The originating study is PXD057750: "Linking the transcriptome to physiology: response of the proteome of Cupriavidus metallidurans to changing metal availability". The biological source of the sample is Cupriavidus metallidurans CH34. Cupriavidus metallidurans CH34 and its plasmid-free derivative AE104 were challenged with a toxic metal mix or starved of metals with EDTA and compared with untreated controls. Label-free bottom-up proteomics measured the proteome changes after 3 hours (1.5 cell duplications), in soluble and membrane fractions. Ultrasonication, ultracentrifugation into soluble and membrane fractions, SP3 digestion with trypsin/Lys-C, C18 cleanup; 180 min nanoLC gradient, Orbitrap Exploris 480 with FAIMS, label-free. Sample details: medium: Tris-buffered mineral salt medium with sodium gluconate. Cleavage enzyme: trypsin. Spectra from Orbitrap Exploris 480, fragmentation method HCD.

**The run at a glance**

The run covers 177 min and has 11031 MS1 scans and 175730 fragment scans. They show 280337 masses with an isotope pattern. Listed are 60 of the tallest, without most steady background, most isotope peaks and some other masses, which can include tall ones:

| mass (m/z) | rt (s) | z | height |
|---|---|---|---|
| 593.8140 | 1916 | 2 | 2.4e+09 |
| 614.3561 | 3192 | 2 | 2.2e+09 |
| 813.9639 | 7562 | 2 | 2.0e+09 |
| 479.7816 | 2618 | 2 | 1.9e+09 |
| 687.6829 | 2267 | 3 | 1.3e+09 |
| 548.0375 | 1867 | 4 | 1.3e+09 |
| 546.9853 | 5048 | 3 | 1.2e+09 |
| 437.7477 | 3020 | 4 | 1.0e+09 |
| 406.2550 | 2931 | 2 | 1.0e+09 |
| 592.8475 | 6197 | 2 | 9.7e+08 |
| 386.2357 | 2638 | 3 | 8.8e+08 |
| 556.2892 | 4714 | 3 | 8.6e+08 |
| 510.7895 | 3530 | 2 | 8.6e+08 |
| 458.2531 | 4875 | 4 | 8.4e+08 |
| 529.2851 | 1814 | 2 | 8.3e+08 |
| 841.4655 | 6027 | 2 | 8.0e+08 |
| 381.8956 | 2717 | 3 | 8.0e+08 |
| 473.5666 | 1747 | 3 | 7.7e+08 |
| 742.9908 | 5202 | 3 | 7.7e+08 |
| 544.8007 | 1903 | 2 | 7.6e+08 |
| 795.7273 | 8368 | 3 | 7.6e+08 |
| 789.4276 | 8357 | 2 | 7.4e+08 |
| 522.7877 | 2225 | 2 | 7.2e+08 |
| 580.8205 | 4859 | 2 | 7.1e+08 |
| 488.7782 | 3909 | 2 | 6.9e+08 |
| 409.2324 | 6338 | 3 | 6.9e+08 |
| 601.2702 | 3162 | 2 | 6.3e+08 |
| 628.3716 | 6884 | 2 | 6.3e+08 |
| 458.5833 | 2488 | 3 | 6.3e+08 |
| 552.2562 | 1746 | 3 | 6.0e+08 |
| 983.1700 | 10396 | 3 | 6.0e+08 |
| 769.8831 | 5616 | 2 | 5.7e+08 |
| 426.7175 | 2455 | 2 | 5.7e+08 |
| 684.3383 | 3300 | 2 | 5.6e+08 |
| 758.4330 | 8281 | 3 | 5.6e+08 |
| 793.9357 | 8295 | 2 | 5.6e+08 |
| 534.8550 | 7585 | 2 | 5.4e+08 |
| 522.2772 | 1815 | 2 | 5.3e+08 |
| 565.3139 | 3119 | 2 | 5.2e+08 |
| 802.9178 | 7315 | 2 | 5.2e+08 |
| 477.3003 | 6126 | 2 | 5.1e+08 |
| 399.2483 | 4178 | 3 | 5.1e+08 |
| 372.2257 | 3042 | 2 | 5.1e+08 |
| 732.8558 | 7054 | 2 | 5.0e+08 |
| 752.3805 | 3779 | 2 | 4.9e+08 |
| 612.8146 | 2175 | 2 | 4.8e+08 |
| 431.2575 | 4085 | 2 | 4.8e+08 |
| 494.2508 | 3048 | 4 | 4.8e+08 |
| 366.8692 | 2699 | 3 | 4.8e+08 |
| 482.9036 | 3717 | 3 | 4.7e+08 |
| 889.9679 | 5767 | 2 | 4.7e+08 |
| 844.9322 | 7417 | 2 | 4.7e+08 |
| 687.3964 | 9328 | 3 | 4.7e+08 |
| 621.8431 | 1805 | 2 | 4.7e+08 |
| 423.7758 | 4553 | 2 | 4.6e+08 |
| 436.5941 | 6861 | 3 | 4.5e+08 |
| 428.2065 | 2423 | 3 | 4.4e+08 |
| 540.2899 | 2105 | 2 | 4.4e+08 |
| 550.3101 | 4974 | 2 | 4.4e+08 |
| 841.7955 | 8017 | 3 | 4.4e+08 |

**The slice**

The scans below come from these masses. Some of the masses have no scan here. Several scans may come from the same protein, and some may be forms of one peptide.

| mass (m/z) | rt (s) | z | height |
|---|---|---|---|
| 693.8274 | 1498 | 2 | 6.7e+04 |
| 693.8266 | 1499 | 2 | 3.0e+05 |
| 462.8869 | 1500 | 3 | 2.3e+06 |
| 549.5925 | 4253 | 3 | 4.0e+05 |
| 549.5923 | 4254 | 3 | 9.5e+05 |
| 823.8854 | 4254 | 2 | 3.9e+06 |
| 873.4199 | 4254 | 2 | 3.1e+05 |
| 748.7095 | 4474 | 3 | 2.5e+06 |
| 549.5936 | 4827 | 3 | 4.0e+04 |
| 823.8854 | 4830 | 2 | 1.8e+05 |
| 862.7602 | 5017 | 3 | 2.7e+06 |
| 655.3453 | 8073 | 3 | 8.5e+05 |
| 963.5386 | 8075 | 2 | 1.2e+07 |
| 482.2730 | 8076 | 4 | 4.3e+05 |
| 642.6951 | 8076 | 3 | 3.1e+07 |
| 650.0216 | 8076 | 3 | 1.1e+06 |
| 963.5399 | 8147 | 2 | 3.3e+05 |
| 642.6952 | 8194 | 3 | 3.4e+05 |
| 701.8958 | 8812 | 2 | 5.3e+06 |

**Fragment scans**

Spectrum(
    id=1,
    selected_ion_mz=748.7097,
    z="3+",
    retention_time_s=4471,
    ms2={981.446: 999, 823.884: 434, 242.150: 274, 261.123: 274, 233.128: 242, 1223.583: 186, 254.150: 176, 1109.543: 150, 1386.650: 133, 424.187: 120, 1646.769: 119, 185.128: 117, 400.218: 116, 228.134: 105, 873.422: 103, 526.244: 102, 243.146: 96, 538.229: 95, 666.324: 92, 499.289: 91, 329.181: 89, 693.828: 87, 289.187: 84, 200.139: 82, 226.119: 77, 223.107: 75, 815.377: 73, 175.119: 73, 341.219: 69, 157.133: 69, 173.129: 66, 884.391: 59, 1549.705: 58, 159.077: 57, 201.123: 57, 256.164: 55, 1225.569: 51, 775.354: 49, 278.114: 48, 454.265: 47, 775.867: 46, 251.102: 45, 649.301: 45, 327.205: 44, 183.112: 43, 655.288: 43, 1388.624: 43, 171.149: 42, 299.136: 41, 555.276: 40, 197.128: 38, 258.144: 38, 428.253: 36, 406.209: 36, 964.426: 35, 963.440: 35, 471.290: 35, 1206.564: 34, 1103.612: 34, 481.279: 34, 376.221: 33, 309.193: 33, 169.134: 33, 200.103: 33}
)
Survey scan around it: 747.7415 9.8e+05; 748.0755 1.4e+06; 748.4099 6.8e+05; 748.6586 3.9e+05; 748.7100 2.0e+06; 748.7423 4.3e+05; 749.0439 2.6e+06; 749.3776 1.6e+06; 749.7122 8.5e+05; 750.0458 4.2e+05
First choice: ASLQVVPYYNKPTQEGMYR (99%)
Assignments: y8 at 981.446; y13++ at 823.884; internal LQ at 242.150; internal PY at 261.123; internal PY-CO at 233.128; y10 at 1223.583; b3-H2O at 254.150; y9 at 1109.543; y11 at 1386.650; internal PYY at 424.187; y13 at 1646.769; b4 at 400.218; internal QV at 228.134; y14++ at 873.422; y4 at 526.244; internal NK at 243.146; internal PYYN at 538.229; internal PYYNK at 666.324; b5 at 499.289; internal SLQ at 329.181; y11++ at 693.828; internal QV-CO at 200.139; y13-NH3++ at 815.377; y1 at 175.119; internal LQV at 341.219; internal SL-CO at 173.129; y7 at 884.391; y12 at 1549.705; b2 at 159.077; internal SL at 201.123; y12++ at 775.354; internal YN at 278.114; internal QVV at 327.205; internal SL-H2O at 183.112; y5 at 655.288; y9++ at 555.276; internal VP at 197.128; internal SLQV at 428.253; internal YNK at 406.209; y8-NH3 at 964.426; y8-H2O at 963.440; a5 at 471.290; y10-NH3 at 1206.564; b5-H2O at 481.279; internal VP-CO at 169.134

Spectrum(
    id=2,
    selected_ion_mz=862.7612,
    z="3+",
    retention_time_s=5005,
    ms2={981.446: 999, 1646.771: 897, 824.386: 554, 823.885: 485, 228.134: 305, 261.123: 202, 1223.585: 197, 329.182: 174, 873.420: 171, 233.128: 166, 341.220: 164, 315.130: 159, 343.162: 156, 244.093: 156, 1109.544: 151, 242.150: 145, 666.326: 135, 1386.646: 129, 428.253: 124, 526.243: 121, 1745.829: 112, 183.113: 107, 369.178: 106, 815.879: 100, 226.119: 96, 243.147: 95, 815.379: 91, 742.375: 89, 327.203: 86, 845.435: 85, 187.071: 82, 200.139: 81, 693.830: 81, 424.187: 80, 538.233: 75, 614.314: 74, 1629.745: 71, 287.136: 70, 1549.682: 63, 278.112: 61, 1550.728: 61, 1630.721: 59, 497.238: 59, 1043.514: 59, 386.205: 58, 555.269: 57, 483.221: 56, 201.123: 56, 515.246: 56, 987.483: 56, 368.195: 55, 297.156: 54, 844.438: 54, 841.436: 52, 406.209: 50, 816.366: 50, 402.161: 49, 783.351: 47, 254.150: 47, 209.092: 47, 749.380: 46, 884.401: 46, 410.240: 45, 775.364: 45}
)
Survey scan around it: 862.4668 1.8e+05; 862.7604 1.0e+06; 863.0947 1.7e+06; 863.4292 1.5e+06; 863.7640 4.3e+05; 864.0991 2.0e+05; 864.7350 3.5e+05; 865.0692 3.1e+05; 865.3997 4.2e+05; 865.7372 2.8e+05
Compared with scan 1, this peptide measures about 342.15 Da heavier. Recurring here: that scan's y9++, y10, y11, y11++, y12++, y13, y13++ and y14++. Moved by the same mass: that scan's b4 to 742.375 (b8 here), b5 to 841.436 (b9 here).
First choice: VGAN(+0.98)ASLQVVPYYNKPTQEGMYR (98%)
Assignments: y8 at 981.446; y13 at 1646.771; y13++ M+1 at 824.386; y13++ at 823.885; b3 at 228.134; internal PY at 261.123; y10 at 1223.585; internal SLQ at 329.182; y14++ at 873.420; internal PY-CO at 233.128; internal LQV at 341.220; internal QEG at 315.130; b4 at 343.162; internal GAN(+0.98) at 244.093; y9 at 1109.544; internal LQ at 242.150; internal PYYNK at 666.326; y11 at 1386.646; internal SLQV at 428.253; y4 at 526.243; y14 at 1745.829; internal SL-H2O at 183.113; y13-NH3++ M+1 at 815.879; internal NK at 243.147; y13-NH3++ at 815.379; b8 at 742.375; internal QVV at 327.203; internal AN(+0.98) at 187.071; a3 at 200.139; y11++ at 693.830; internal PYY at 424.187; internal PYYN at 538.233; b7 at 614.314; y13-NH3 at 1629.745; internal YN at 278.112; y17++ at 1043.514; y9++ at 555.269; b6-H2O at 483.221; internal SL at 201.123; b9 at 841.436; internal YNK at 406.209; y6 at 783.351; y7 at 884.401; y12++ at 775.364

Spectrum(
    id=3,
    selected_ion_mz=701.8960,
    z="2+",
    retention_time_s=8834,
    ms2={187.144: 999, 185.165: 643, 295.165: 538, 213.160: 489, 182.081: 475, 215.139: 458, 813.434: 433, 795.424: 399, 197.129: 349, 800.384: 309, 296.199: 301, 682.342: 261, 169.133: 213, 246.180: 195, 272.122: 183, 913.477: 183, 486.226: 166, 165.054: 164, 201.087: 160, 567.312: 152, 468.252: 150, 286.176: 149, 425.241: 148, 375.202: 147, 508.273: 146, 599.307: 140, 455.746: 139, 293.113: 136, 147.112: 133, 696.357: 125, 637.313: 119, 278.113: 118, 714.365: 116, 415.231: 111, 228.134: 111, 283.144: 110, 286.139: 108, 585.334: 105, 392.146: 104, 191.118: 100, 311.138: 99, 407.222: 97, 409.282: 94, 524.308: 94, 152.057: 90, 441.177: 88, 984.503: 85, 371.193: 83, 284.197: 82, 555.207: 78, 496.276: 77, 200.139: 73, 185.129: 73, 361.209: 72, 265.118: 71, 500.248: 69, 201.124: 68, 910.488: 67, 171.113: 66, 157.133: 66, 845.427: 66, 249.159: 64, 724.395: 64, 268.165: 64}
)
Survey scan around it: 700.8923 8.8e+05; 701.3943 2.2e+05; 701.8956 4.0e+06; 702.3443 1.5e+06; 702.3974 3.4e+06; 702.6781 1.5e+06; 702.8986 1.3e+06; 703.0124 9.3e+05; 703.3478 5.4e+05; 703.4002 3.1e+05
First choice: TIAEAVDLPVVLY (99%)
Assignments: a2 at 187.144; internal VL-CO at 185.165; y2 at 295.165; internal VL at 213.160; y1 at 182.081; b2 at 215.139; b8 at 813.434; b8-H2O at 795.424; b2-H2O at 197.129; internal PVV at 296.199; b7-H2O at 682.342; internal AEA at 272.122; internal AE at 201.087; b6-H2O at 567.312; b3 at 286.176; internal VDLP at 425.241; internal AVD at 286.139; internal LPVV at 409.282; internal AEAV at 371.193; internal IA at 185.129; b9 at 910.488; internal AV at 171.113; internal IA-CO at 157.133; b3-H2O at 268.165

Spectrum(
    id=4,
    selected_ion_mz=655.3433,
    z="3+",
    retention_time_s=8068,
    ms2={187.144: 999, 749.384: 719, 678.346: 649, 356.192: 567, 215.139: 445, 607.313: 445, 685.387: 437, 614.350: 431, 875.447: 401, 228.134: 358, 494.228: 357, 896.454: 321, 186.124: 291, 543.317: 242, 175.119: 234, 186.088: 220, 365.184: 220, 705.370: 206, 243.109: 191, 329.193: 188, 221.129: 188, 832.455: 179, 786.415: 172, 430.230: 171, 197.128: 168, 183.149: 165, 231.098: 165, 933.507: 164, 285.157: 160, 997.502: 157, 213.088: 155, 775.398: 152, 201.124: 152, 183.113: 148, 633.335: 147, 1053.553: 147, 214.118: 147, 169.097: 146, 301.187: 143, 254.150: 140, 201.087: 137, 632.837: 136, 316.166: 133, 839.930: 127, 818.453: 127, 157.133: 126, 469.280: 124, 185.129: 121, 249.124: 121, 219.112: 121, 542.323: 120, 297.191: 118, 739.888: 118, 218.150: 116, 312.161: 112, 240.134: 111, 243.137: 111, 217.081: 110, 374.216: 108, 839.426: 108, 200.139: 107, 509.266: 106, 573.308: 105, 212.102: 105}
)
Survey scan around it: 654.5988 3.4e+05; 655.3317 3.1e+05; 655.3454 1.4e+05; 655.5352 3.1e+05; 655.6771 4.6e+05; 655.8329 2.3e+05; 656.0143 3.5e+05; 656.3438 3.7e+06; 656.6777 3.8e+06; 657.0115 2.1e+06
First choice: TIAEAVDLPVVLYNVPGR with a calcium ion in place of two protons (+37.947 Da) (unlocalised) (40%)
Assignments: a2 at 187.144; b2 at 215.139; y16++ at 875.447; y1 at 175.119; y6 at 705.370; y3 at 329.193; b2-H2O at 197.128; y14++ at 775.398; internal VPG at 254.150; y15++ at 839.930; y7 at 818.453; y13++ at 739.888

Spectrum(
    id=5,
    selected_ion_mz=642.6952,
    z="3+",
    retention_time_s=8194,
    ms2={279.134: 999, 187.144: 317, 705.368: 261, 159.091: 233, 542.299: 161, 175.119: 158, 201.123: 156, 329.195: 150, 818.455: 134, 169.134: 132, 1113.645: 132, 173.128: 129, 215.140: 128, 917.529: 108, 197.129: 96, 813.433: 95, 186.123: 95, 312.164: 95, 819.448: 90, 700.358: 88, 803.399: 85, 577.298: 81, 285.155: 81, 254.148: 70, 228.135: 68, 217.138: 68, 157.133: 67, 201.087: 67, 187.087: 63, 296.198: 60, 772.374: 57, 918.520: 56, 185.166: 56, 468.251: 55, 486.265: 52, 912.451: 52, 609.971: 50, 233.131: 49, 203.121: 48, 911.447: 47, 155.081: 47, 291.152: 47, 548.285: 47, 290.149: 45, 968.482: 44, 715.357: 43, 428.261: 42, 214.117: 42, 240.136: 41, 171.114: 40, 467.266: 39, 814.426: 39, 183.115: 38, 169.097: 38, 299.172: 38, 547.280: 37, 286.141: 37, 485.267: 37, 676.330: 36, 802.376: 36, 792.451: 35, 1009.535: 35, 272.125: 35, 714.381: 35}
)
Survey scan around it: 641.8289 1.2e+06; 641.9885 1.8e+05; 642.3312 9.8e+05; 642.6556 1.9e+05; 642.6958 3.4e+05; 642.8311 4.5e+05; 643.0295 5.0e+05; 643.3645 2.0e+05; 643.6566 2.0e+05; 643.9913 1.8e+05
Against scan 3, this peptide measures about 523.29 Da heavier. The peaks in common include scan 3's b2 and b8. Shifted by that mass: scan 3's y1 to 705.368 (y6 here), y2 to 818.455 (y7 here).
First choice: TIAEAVDLPVVLYNVPGR (99%)
Assignments: a2 at 187.144; y6 at 705.368; y5 at 542.299; y1 at 175.119; y3 at 329.195; y7 at 818.455; y10 at 1113.645; b2 at 215.140; y8 at 917.529; b2-H2O at 197.129; b8 at 813.433; y3-NH3 at 312.164; b7 at 700.358; internal VPG at 254.148; internal PVV at 296.198; b5-H2O at 468.251; b5 at 486.265; y4 at 428.261; internal AVD at 286.141; internal AEA at 272.125

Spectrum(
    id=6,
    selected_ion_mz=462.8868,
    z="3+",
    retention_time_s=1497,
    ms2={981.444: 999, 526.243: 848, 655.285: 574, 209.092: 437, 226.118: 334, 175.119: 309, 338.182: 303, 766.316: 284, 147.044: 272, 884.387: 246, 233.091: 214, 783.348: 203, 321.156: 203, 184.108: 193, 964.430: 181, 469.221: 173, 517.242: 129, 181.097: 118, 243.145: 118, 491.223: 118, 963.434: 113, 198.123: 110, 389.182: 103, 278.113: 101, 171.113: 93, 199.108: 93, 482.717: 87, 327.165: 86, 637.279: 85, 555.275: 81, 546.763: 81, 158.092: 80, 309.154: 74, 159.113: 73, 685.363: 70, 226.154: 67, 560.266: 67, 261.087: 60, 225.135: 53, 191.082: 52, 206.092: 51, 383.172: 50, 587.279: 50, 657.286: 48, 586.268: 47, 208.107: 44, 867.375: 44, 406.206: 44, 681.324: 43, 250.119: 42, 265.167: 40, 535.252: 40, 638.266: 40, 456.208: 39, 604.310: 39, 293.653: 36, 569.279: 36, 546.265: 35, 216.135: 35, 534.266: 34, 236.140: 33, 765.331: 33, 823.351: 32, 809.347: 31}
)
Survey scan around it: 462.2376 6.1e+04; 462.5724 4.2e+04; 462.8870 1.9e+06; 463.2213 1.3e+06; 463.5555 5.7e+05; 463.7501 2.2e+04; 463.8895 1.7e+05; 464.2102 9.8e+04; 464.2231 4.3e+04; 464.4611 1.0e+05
Compared with scan 1, the neutral mass is about 857.47 Da lighter. Recurring here: that scan's y1, y4, y5, y7, y8 and y9++.
First choice: YNKPTQEGMYR (99%)
Assignments: y8 at 981.444; y4 at 526.243; y5 at 655.285; y1 at 175.119; y2 at 338.182; y6-NH3 at 766.316; y7 at 884.387; y6 at 783.348; y2-NH3 at 321.156; y3 at 469.221; internal PT-H2O at 181.097; internal NK at 243.145; y8++ at 491.223; y8-H2O at 963.434; b3-NH3 at 389.182; b2 at 278.113; internal PT-CO at 171.113; internal PT at 199.108; y8-NH3++ at 482.717; internal PTQ at 327.165; y5-H2O at 637.279; y9++ at 555.275; y9-NH3++ at 546.763; y1-NH3 at 158.092; internal PTQ-H2O at 309.154; internal KP at 226.154; b2-NH3 at 261.087; y6-H2O++ at 383.172; b5-NH3 at 587.279; y7-NH3 at 867.375; b3 at 406.206; a2 at 250.119; y5-NH3 at 638.266; internal PTQE at 456.208; b5 at 604.310; b5-H2O++ at 293.653; y9-H2O++ at 546.265; y6-H2O at 765.331

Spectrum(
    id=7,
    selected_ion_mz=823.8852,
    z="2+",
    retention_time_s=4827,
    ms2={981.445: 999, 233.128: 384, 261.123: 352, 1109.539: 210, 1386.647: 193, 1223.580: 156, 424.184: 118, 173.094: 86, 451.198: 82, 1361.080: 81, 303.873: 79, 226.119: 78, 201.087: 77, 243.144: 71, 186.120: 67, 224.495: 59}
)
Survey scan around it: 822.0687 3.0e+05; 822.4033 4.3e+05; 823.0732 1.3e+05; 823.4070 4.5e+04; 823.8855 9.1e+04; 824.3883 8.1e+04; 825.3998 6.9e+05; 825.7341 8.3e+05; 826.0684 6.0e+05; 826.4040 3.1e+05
Relative to scan 1, the neutral mass is about 597.35 Da lighter. Shared peaks include that scan's y8, y9, y10 and y11.
First choice: PYYNKPTQEGMYR (90%)
Assignments: y8 at 981.445; a2 at 233.128; b2 at 261.123; y9 at 1109.539; y11 at 1386.647; y10 at 1223.580; b3 at 424.184; internal NK at 243.144

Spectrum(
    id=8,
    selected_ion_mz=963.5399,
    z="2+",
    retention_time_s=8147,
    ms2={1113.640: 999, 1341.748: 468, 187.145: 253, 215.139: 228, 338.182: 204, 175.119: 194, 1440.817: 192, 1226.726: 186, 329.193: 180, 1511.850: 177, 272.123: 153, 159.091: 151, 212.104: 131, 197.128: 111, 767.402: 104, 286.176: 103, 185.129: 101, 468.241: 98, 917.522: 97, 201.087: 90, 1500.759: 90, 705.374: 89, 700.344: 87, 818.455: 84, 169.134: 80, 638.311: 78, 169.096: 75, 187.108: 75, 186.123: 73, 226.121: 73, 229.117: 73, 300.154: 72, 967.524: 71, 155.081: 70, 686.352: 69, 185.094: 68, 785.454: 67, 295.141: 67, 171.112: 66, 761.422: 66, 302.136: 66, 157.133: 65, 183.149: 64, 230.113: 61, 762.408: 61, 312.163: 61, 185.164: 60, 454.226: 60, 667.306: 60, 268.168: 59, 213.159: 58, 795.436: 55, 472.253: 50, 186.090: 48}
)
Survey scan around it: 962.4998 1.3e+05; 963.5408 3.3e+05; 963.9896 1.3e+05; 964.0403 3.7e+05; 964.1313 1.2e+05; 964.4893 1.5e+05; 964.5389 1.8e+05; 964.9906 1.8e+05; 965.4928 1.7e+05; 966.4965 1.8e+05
Same neutral mass as scan 5, in a different charge state. The peaks in common include that scan's b2, b7, y1, y3, y6, y7, y8 and y10.
First choice: TIAEAVDLPVVLYNVPGR (99%)
Assignments: y10 at 1113.640; y12 at 1341.748; a2 at 187.145; b2 at 215.139; y1 at 175.119; y13 at 1440.817; y11 at 1226.726; y3 at 329.193; y14 at 1511.850; internal AEA at 272.123; b2-H2O at 197.128; b3 at 286.176; internal IA at 185.129; b5-H2O at 468.241; y8 at 917.522; internal AE at 201.087; y6 at 705.374; b7 at 700.344; y7 at 818.455; internal DL at 229.117; internal EAV at 300.154; internal PG at 155.081; internal AV at 171.112; internal IA-CO at 157.133; y3-NH3 at 312.163; internal VL-CO at 185.164; b3-H2O at 268.168; internal VL at 213.159; b8-H2O at 795.436

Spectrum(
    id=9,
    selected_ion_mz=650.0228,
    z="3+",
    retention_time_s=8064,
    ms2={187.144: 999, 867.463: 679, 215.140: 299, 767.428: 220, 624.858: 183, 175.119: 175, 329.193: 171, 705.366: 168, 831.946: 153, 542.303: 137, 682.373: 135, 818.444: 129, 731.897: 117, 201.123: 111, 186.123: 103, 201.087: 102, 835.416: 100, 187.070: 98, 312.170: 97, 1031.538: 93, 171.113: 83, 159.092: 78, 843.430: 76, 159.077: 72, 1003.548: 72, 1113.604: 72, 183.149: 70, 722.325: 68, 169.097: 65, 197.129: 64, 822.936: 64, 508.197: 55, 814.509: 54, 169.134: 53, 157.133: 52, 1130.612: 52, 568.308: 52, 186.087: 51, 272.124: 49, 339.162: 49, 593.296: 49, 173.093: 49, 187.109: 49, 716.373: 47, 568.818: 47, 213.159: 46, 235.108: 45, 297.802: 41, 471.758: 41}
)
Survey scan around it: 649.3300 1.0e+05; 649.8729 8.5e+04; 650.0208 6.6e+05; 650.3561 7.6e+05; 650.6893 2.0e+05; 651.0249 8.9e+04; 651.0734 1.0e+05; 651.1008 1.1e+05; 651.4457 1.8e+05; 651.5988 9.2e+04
Compared with scan 8, this peptide measures about 21.98 Da heavier. The peaks in common include that scan's b2, y1, y3, y6 and y7. Moved by the same mass: that scan's b7 to 722.325.
First choice: TIAEAVDLPVVLYNVPGR with a sodium ion in place of a proton (+21.982 Da) (unlocalised) (90%)
Assignments: a2 at 187.144; y16++ at 867.463; b2 at 215.140; y14++ at 767.428; y1 at 175.119; y3 at 329.193; y6 at 705.366; y15++ at 831.946; y5 at 542.303; y12++ at 682.373; y7 at 818.444; y13++ at 731.897; internal AE at 201.087; b8 at 835.416; y3-NH3 at 312.170; b10 at 1031.538; internal AV at 171.113; a10 at 1003.548; b7 at 722.325; b2-H2O at 197.129; y15-H2O++ at 822.936; b11 at 1130.612; internal AEA at 272.124; internal AE-CO at 173.093; internal VL at 213.159

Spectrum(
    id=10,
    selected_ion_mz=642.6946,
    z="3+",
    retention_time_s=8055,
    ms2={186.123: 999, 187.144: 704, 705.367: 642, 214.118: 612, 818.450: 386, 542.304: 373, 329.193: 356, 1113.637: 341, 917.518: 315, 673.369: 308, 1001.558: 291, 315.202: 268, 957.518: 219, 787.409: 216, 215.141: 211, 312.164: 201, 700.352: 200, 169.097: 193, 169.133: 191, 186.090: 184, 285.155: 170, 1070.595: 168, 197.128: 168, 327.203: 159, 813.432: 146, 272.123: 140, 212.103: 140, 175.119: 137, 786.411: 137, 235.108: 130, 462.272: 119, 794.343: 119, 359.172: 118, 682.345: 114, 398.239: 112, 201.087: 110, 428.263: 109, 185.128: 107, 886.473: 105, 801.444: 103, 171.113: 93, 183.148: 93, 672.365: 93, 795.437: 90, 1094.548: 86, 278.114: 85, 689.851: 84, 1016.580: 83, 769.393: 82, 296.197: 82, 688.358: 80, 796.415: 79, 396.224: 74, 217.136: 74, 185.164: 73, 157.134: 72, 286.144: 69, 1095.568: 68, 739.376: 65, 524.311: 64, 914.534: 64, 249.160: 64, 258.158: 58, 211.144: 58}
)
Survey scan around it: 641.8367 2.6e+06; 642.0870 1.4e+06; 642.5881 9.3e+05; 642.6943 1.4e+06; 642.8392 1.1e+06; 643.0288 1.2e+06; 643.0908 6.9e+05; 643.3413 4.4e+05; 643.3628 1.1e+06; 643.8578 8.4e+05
Same precursor as scan 5, but 2 min earlier. The peaks in common include that scan's y1, y3, y4, y5, y6, y7, y8 and y10.
First choice: TIAEAVDLPVVLYNVPGR (99%)
Assignments: a2 at 187.144; y6 at 705.367; y7 at 818.450; y5 at 542.304; y3 at 329.193; y10 at 1113.637; y8 at 917.518; b2 at 215.141; y3-NH3 at 312.164; b7 at 700.352; b2-H2O at 197.128; b8 at 813.432; internal AEA at 272.123; y1 at 175.119; b7-H2O at 682.345; y4 at 428.263; y9 at 1016.580; internal PVV at 296.197

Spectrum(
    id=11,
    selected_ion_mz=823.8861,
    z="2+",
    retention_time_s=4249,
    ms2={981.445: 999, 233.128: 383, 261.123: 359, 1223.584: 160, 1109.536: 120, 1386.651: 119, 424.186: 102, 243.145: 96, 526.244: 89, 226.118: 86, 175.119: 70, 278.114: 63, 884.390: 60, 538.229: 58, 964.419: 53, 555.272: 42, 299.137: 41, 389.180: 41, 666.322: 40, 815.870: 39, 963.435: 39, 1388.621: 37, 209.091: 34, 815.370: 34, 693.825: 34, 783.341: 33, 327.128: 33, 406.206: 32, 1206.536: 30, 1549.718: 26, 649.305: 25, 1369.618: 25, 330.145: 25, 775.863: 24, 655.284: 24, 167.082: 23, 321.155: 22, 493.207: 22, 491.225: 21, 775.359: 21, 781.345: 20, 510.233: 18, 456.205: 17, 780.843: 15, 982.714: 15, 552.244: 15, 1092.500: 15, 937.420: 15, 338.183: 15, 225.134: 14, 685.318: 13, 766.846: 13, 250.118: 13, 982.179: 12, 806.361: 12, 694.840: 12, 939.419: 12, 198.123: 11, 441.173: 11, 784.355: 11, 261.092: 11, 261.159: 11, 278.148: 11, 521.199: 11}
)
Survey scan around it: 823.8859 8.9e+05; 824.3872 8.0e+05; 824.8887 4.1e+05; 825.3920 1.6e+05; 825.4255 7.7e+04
Same precursor as scan 7, but 10 min earlier. Recurring here: that scan's b2, b3, y8, y9, y10 and y11.
First choice: PYYNKPTQEGMYR (99%)
Assignments: y8 at 981.445; a2 at 233.128; b2 at 261.123; y10 at 1223.584; y9 at 1109.536; y11 at 1386.651; b3 at 424.186; internal NK at 243.145; y4 at 526.244; y1 at 175.119; internal YN at 278.114; y7 at 884.390; b4 at 538.229; y8-NH3 at 964.419; y9++ at 555.272; b5 at 666.322; precursor-NH3++ M+1 at 815.870; y8-H2O at 963.435; precursor-NH3++ at 815.370; y11++ at 693.825; y6 at 783.341; internal YNK at 406.206; y12 at 1549.718; y11-NH3 at 1369.618; y12++ M+1 at 775.863; y5 at 655.284; y2-NH3 at 321.155; y8++ at 491.225; y12++ at 775.359; a4 at 510.233; internal PTQE at 456.205; y2 at 338.183; y11-NH3++ at 685.318; y12-NH3++ at 766.846; internal YN-CO at 250.118; b4-NH3 at 521.199

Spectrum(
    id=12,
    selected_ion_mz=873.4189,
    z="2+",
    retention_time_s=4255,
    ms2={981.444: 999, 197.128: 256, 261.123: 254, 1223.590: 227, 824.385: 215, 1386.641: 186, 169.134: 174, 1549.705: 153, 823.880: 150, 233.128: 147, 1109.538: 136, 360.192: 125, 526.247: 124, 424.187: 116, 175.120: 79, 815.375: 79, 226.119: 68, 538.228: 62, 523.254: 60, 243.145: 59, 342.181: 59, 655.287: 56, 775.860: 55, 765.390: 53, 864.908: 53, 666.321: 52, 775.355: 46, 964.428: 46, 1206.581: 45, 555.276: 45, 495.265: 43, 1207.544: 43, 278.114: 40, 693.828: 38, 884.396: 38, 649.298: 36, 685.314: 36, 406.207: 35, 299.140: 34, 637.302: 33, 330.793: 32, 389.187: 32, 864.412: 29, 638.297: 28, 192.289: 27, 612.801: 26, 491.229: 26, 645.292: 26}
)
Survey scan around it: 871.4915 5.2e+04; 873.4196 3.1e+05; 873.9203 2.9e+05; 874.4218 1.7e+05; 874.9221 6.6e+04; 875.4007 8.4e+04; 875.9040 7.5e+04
Against scan 11, this peptide measures about 99.07 Da heavier. The two peak together, so the shorter may have broken off the longer in the ion source. Shared peaks include that scan's y8++, y9, y9++, y10, y11, y11++, y12 and y12++. Moved by the same mass: scan 11's b2 to 360.192 (b3 here), b3 to 523.254 (b4 here), b4 to 637.302 (b5 here), b5 to 765.390 (b6 here).
First choice: VPYYNKPTQEGMYR (99%)
Assignments: y8 at 981.444; b2 at 197.128; internal PY at 261.123; y10 at 1223.590; y13++ M+1 at 824.385; y11 at 1386.641; a2 at 169.134; y12 at 1549.705; y13++ at 823.880; internal PY-CO at 233.128; y9 at 1109.538; b3 at 360.192; y4 at 526.247; internal PYY at 424.187; y1 at 175.120; y13-NH3++ at 815.375; internal PYYN at 538.228; b4 at 523.254; internal NK at 243.145; b3-H2O at 342.181; y5 at 655.287; y12++ M+1 at 775.860; b6 at 765.390; precursor-NH3++ at 864.908; internal PYYNK at 666.321; y12++ at 775.355; y8-NH3 at 964.428; y10-NH3 at 1206.581; y9++ at 555.276; internal YN at 278.114; y11++ at 693.828; y7 at 884.396; y11-NH3++ at 685.314; internal YNK at 406.207; b5 at 637.302; precursor-H2O++ at 864.412; y8++ at 491.229

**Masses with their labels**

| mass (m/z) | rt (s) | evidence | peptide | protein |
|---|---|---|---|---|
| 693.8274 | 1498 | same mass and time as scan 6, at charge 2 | YNKPTQEGMYR | dapA |
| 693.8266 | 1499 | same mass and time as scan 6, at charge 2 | YNKPTQEGMYR | dapA |
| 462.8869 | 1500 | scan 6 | YNKPTQEGMYR | dapA |
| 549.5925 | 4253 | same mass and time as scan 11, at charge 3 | PYYNKPTQEGMYR | dapA |
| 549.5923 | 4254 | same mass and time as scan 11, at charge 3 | PYYNKPTQEGMYR | dapA |
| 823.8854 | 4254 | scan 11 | PYYNKPTQEGMYR | dapA |
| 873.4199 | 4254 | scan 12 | VPYYNKPTQEGMYR | dapA |
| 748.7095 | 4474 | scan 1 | ASLQVVPYYNKPTQEGMYR | dapA |
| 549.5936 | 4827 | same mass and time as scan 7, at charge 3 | PYYNKPTQEGMYR | dapA |
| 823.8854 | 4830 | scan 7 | PYYNKPTQEGMYR | dapA |
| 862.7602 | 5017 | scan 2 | VGAN(+0.98)ASLQVVPYYNKPTQEGMYR | dapA |
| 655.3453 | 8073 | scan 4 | TIAEAVDLPVVLYNVPGR plus a calcium ion in place of two protons (+37.947 Da), site not determined (only a guess) | dapA, if the peptide is right |
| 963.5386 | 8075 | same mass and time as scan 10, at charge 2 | TIAEAVDLPVVLYNVPGR | dapA |
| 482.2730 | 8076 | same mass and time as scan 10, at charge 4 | TIAEAVDLPVVLYNVPGR | dapA |
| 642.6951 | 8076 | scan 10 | TIAEAVDLPVVLYNVPGR | dapA |
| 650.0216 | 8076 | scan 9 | TIAEAVDLPVVLYNVPGR with a sodium ion in place of a proton (+21.982 Da) (unlocalised) | dapA |
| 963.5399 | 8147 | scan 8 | TIAEAVDLPVVLYNVPGR | dapA |
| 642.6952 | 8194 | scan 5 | TIAEAVDLPVVLYNVPGR | dapA |
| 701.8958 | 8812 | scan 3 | TIAEAVDLPVVLY | dapA |

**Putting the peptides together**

- Scans 1, 2, 3, 5, 6, 7, 8, 9, 10, 11 and 12: 7 peptides of 4-hydroxy-tetrahydrodipicolinate synthase (dapA, Q1LPH2). These scans cover residues 97-119 and 123-140 of its 294 residues. Scan 4 may belong here too.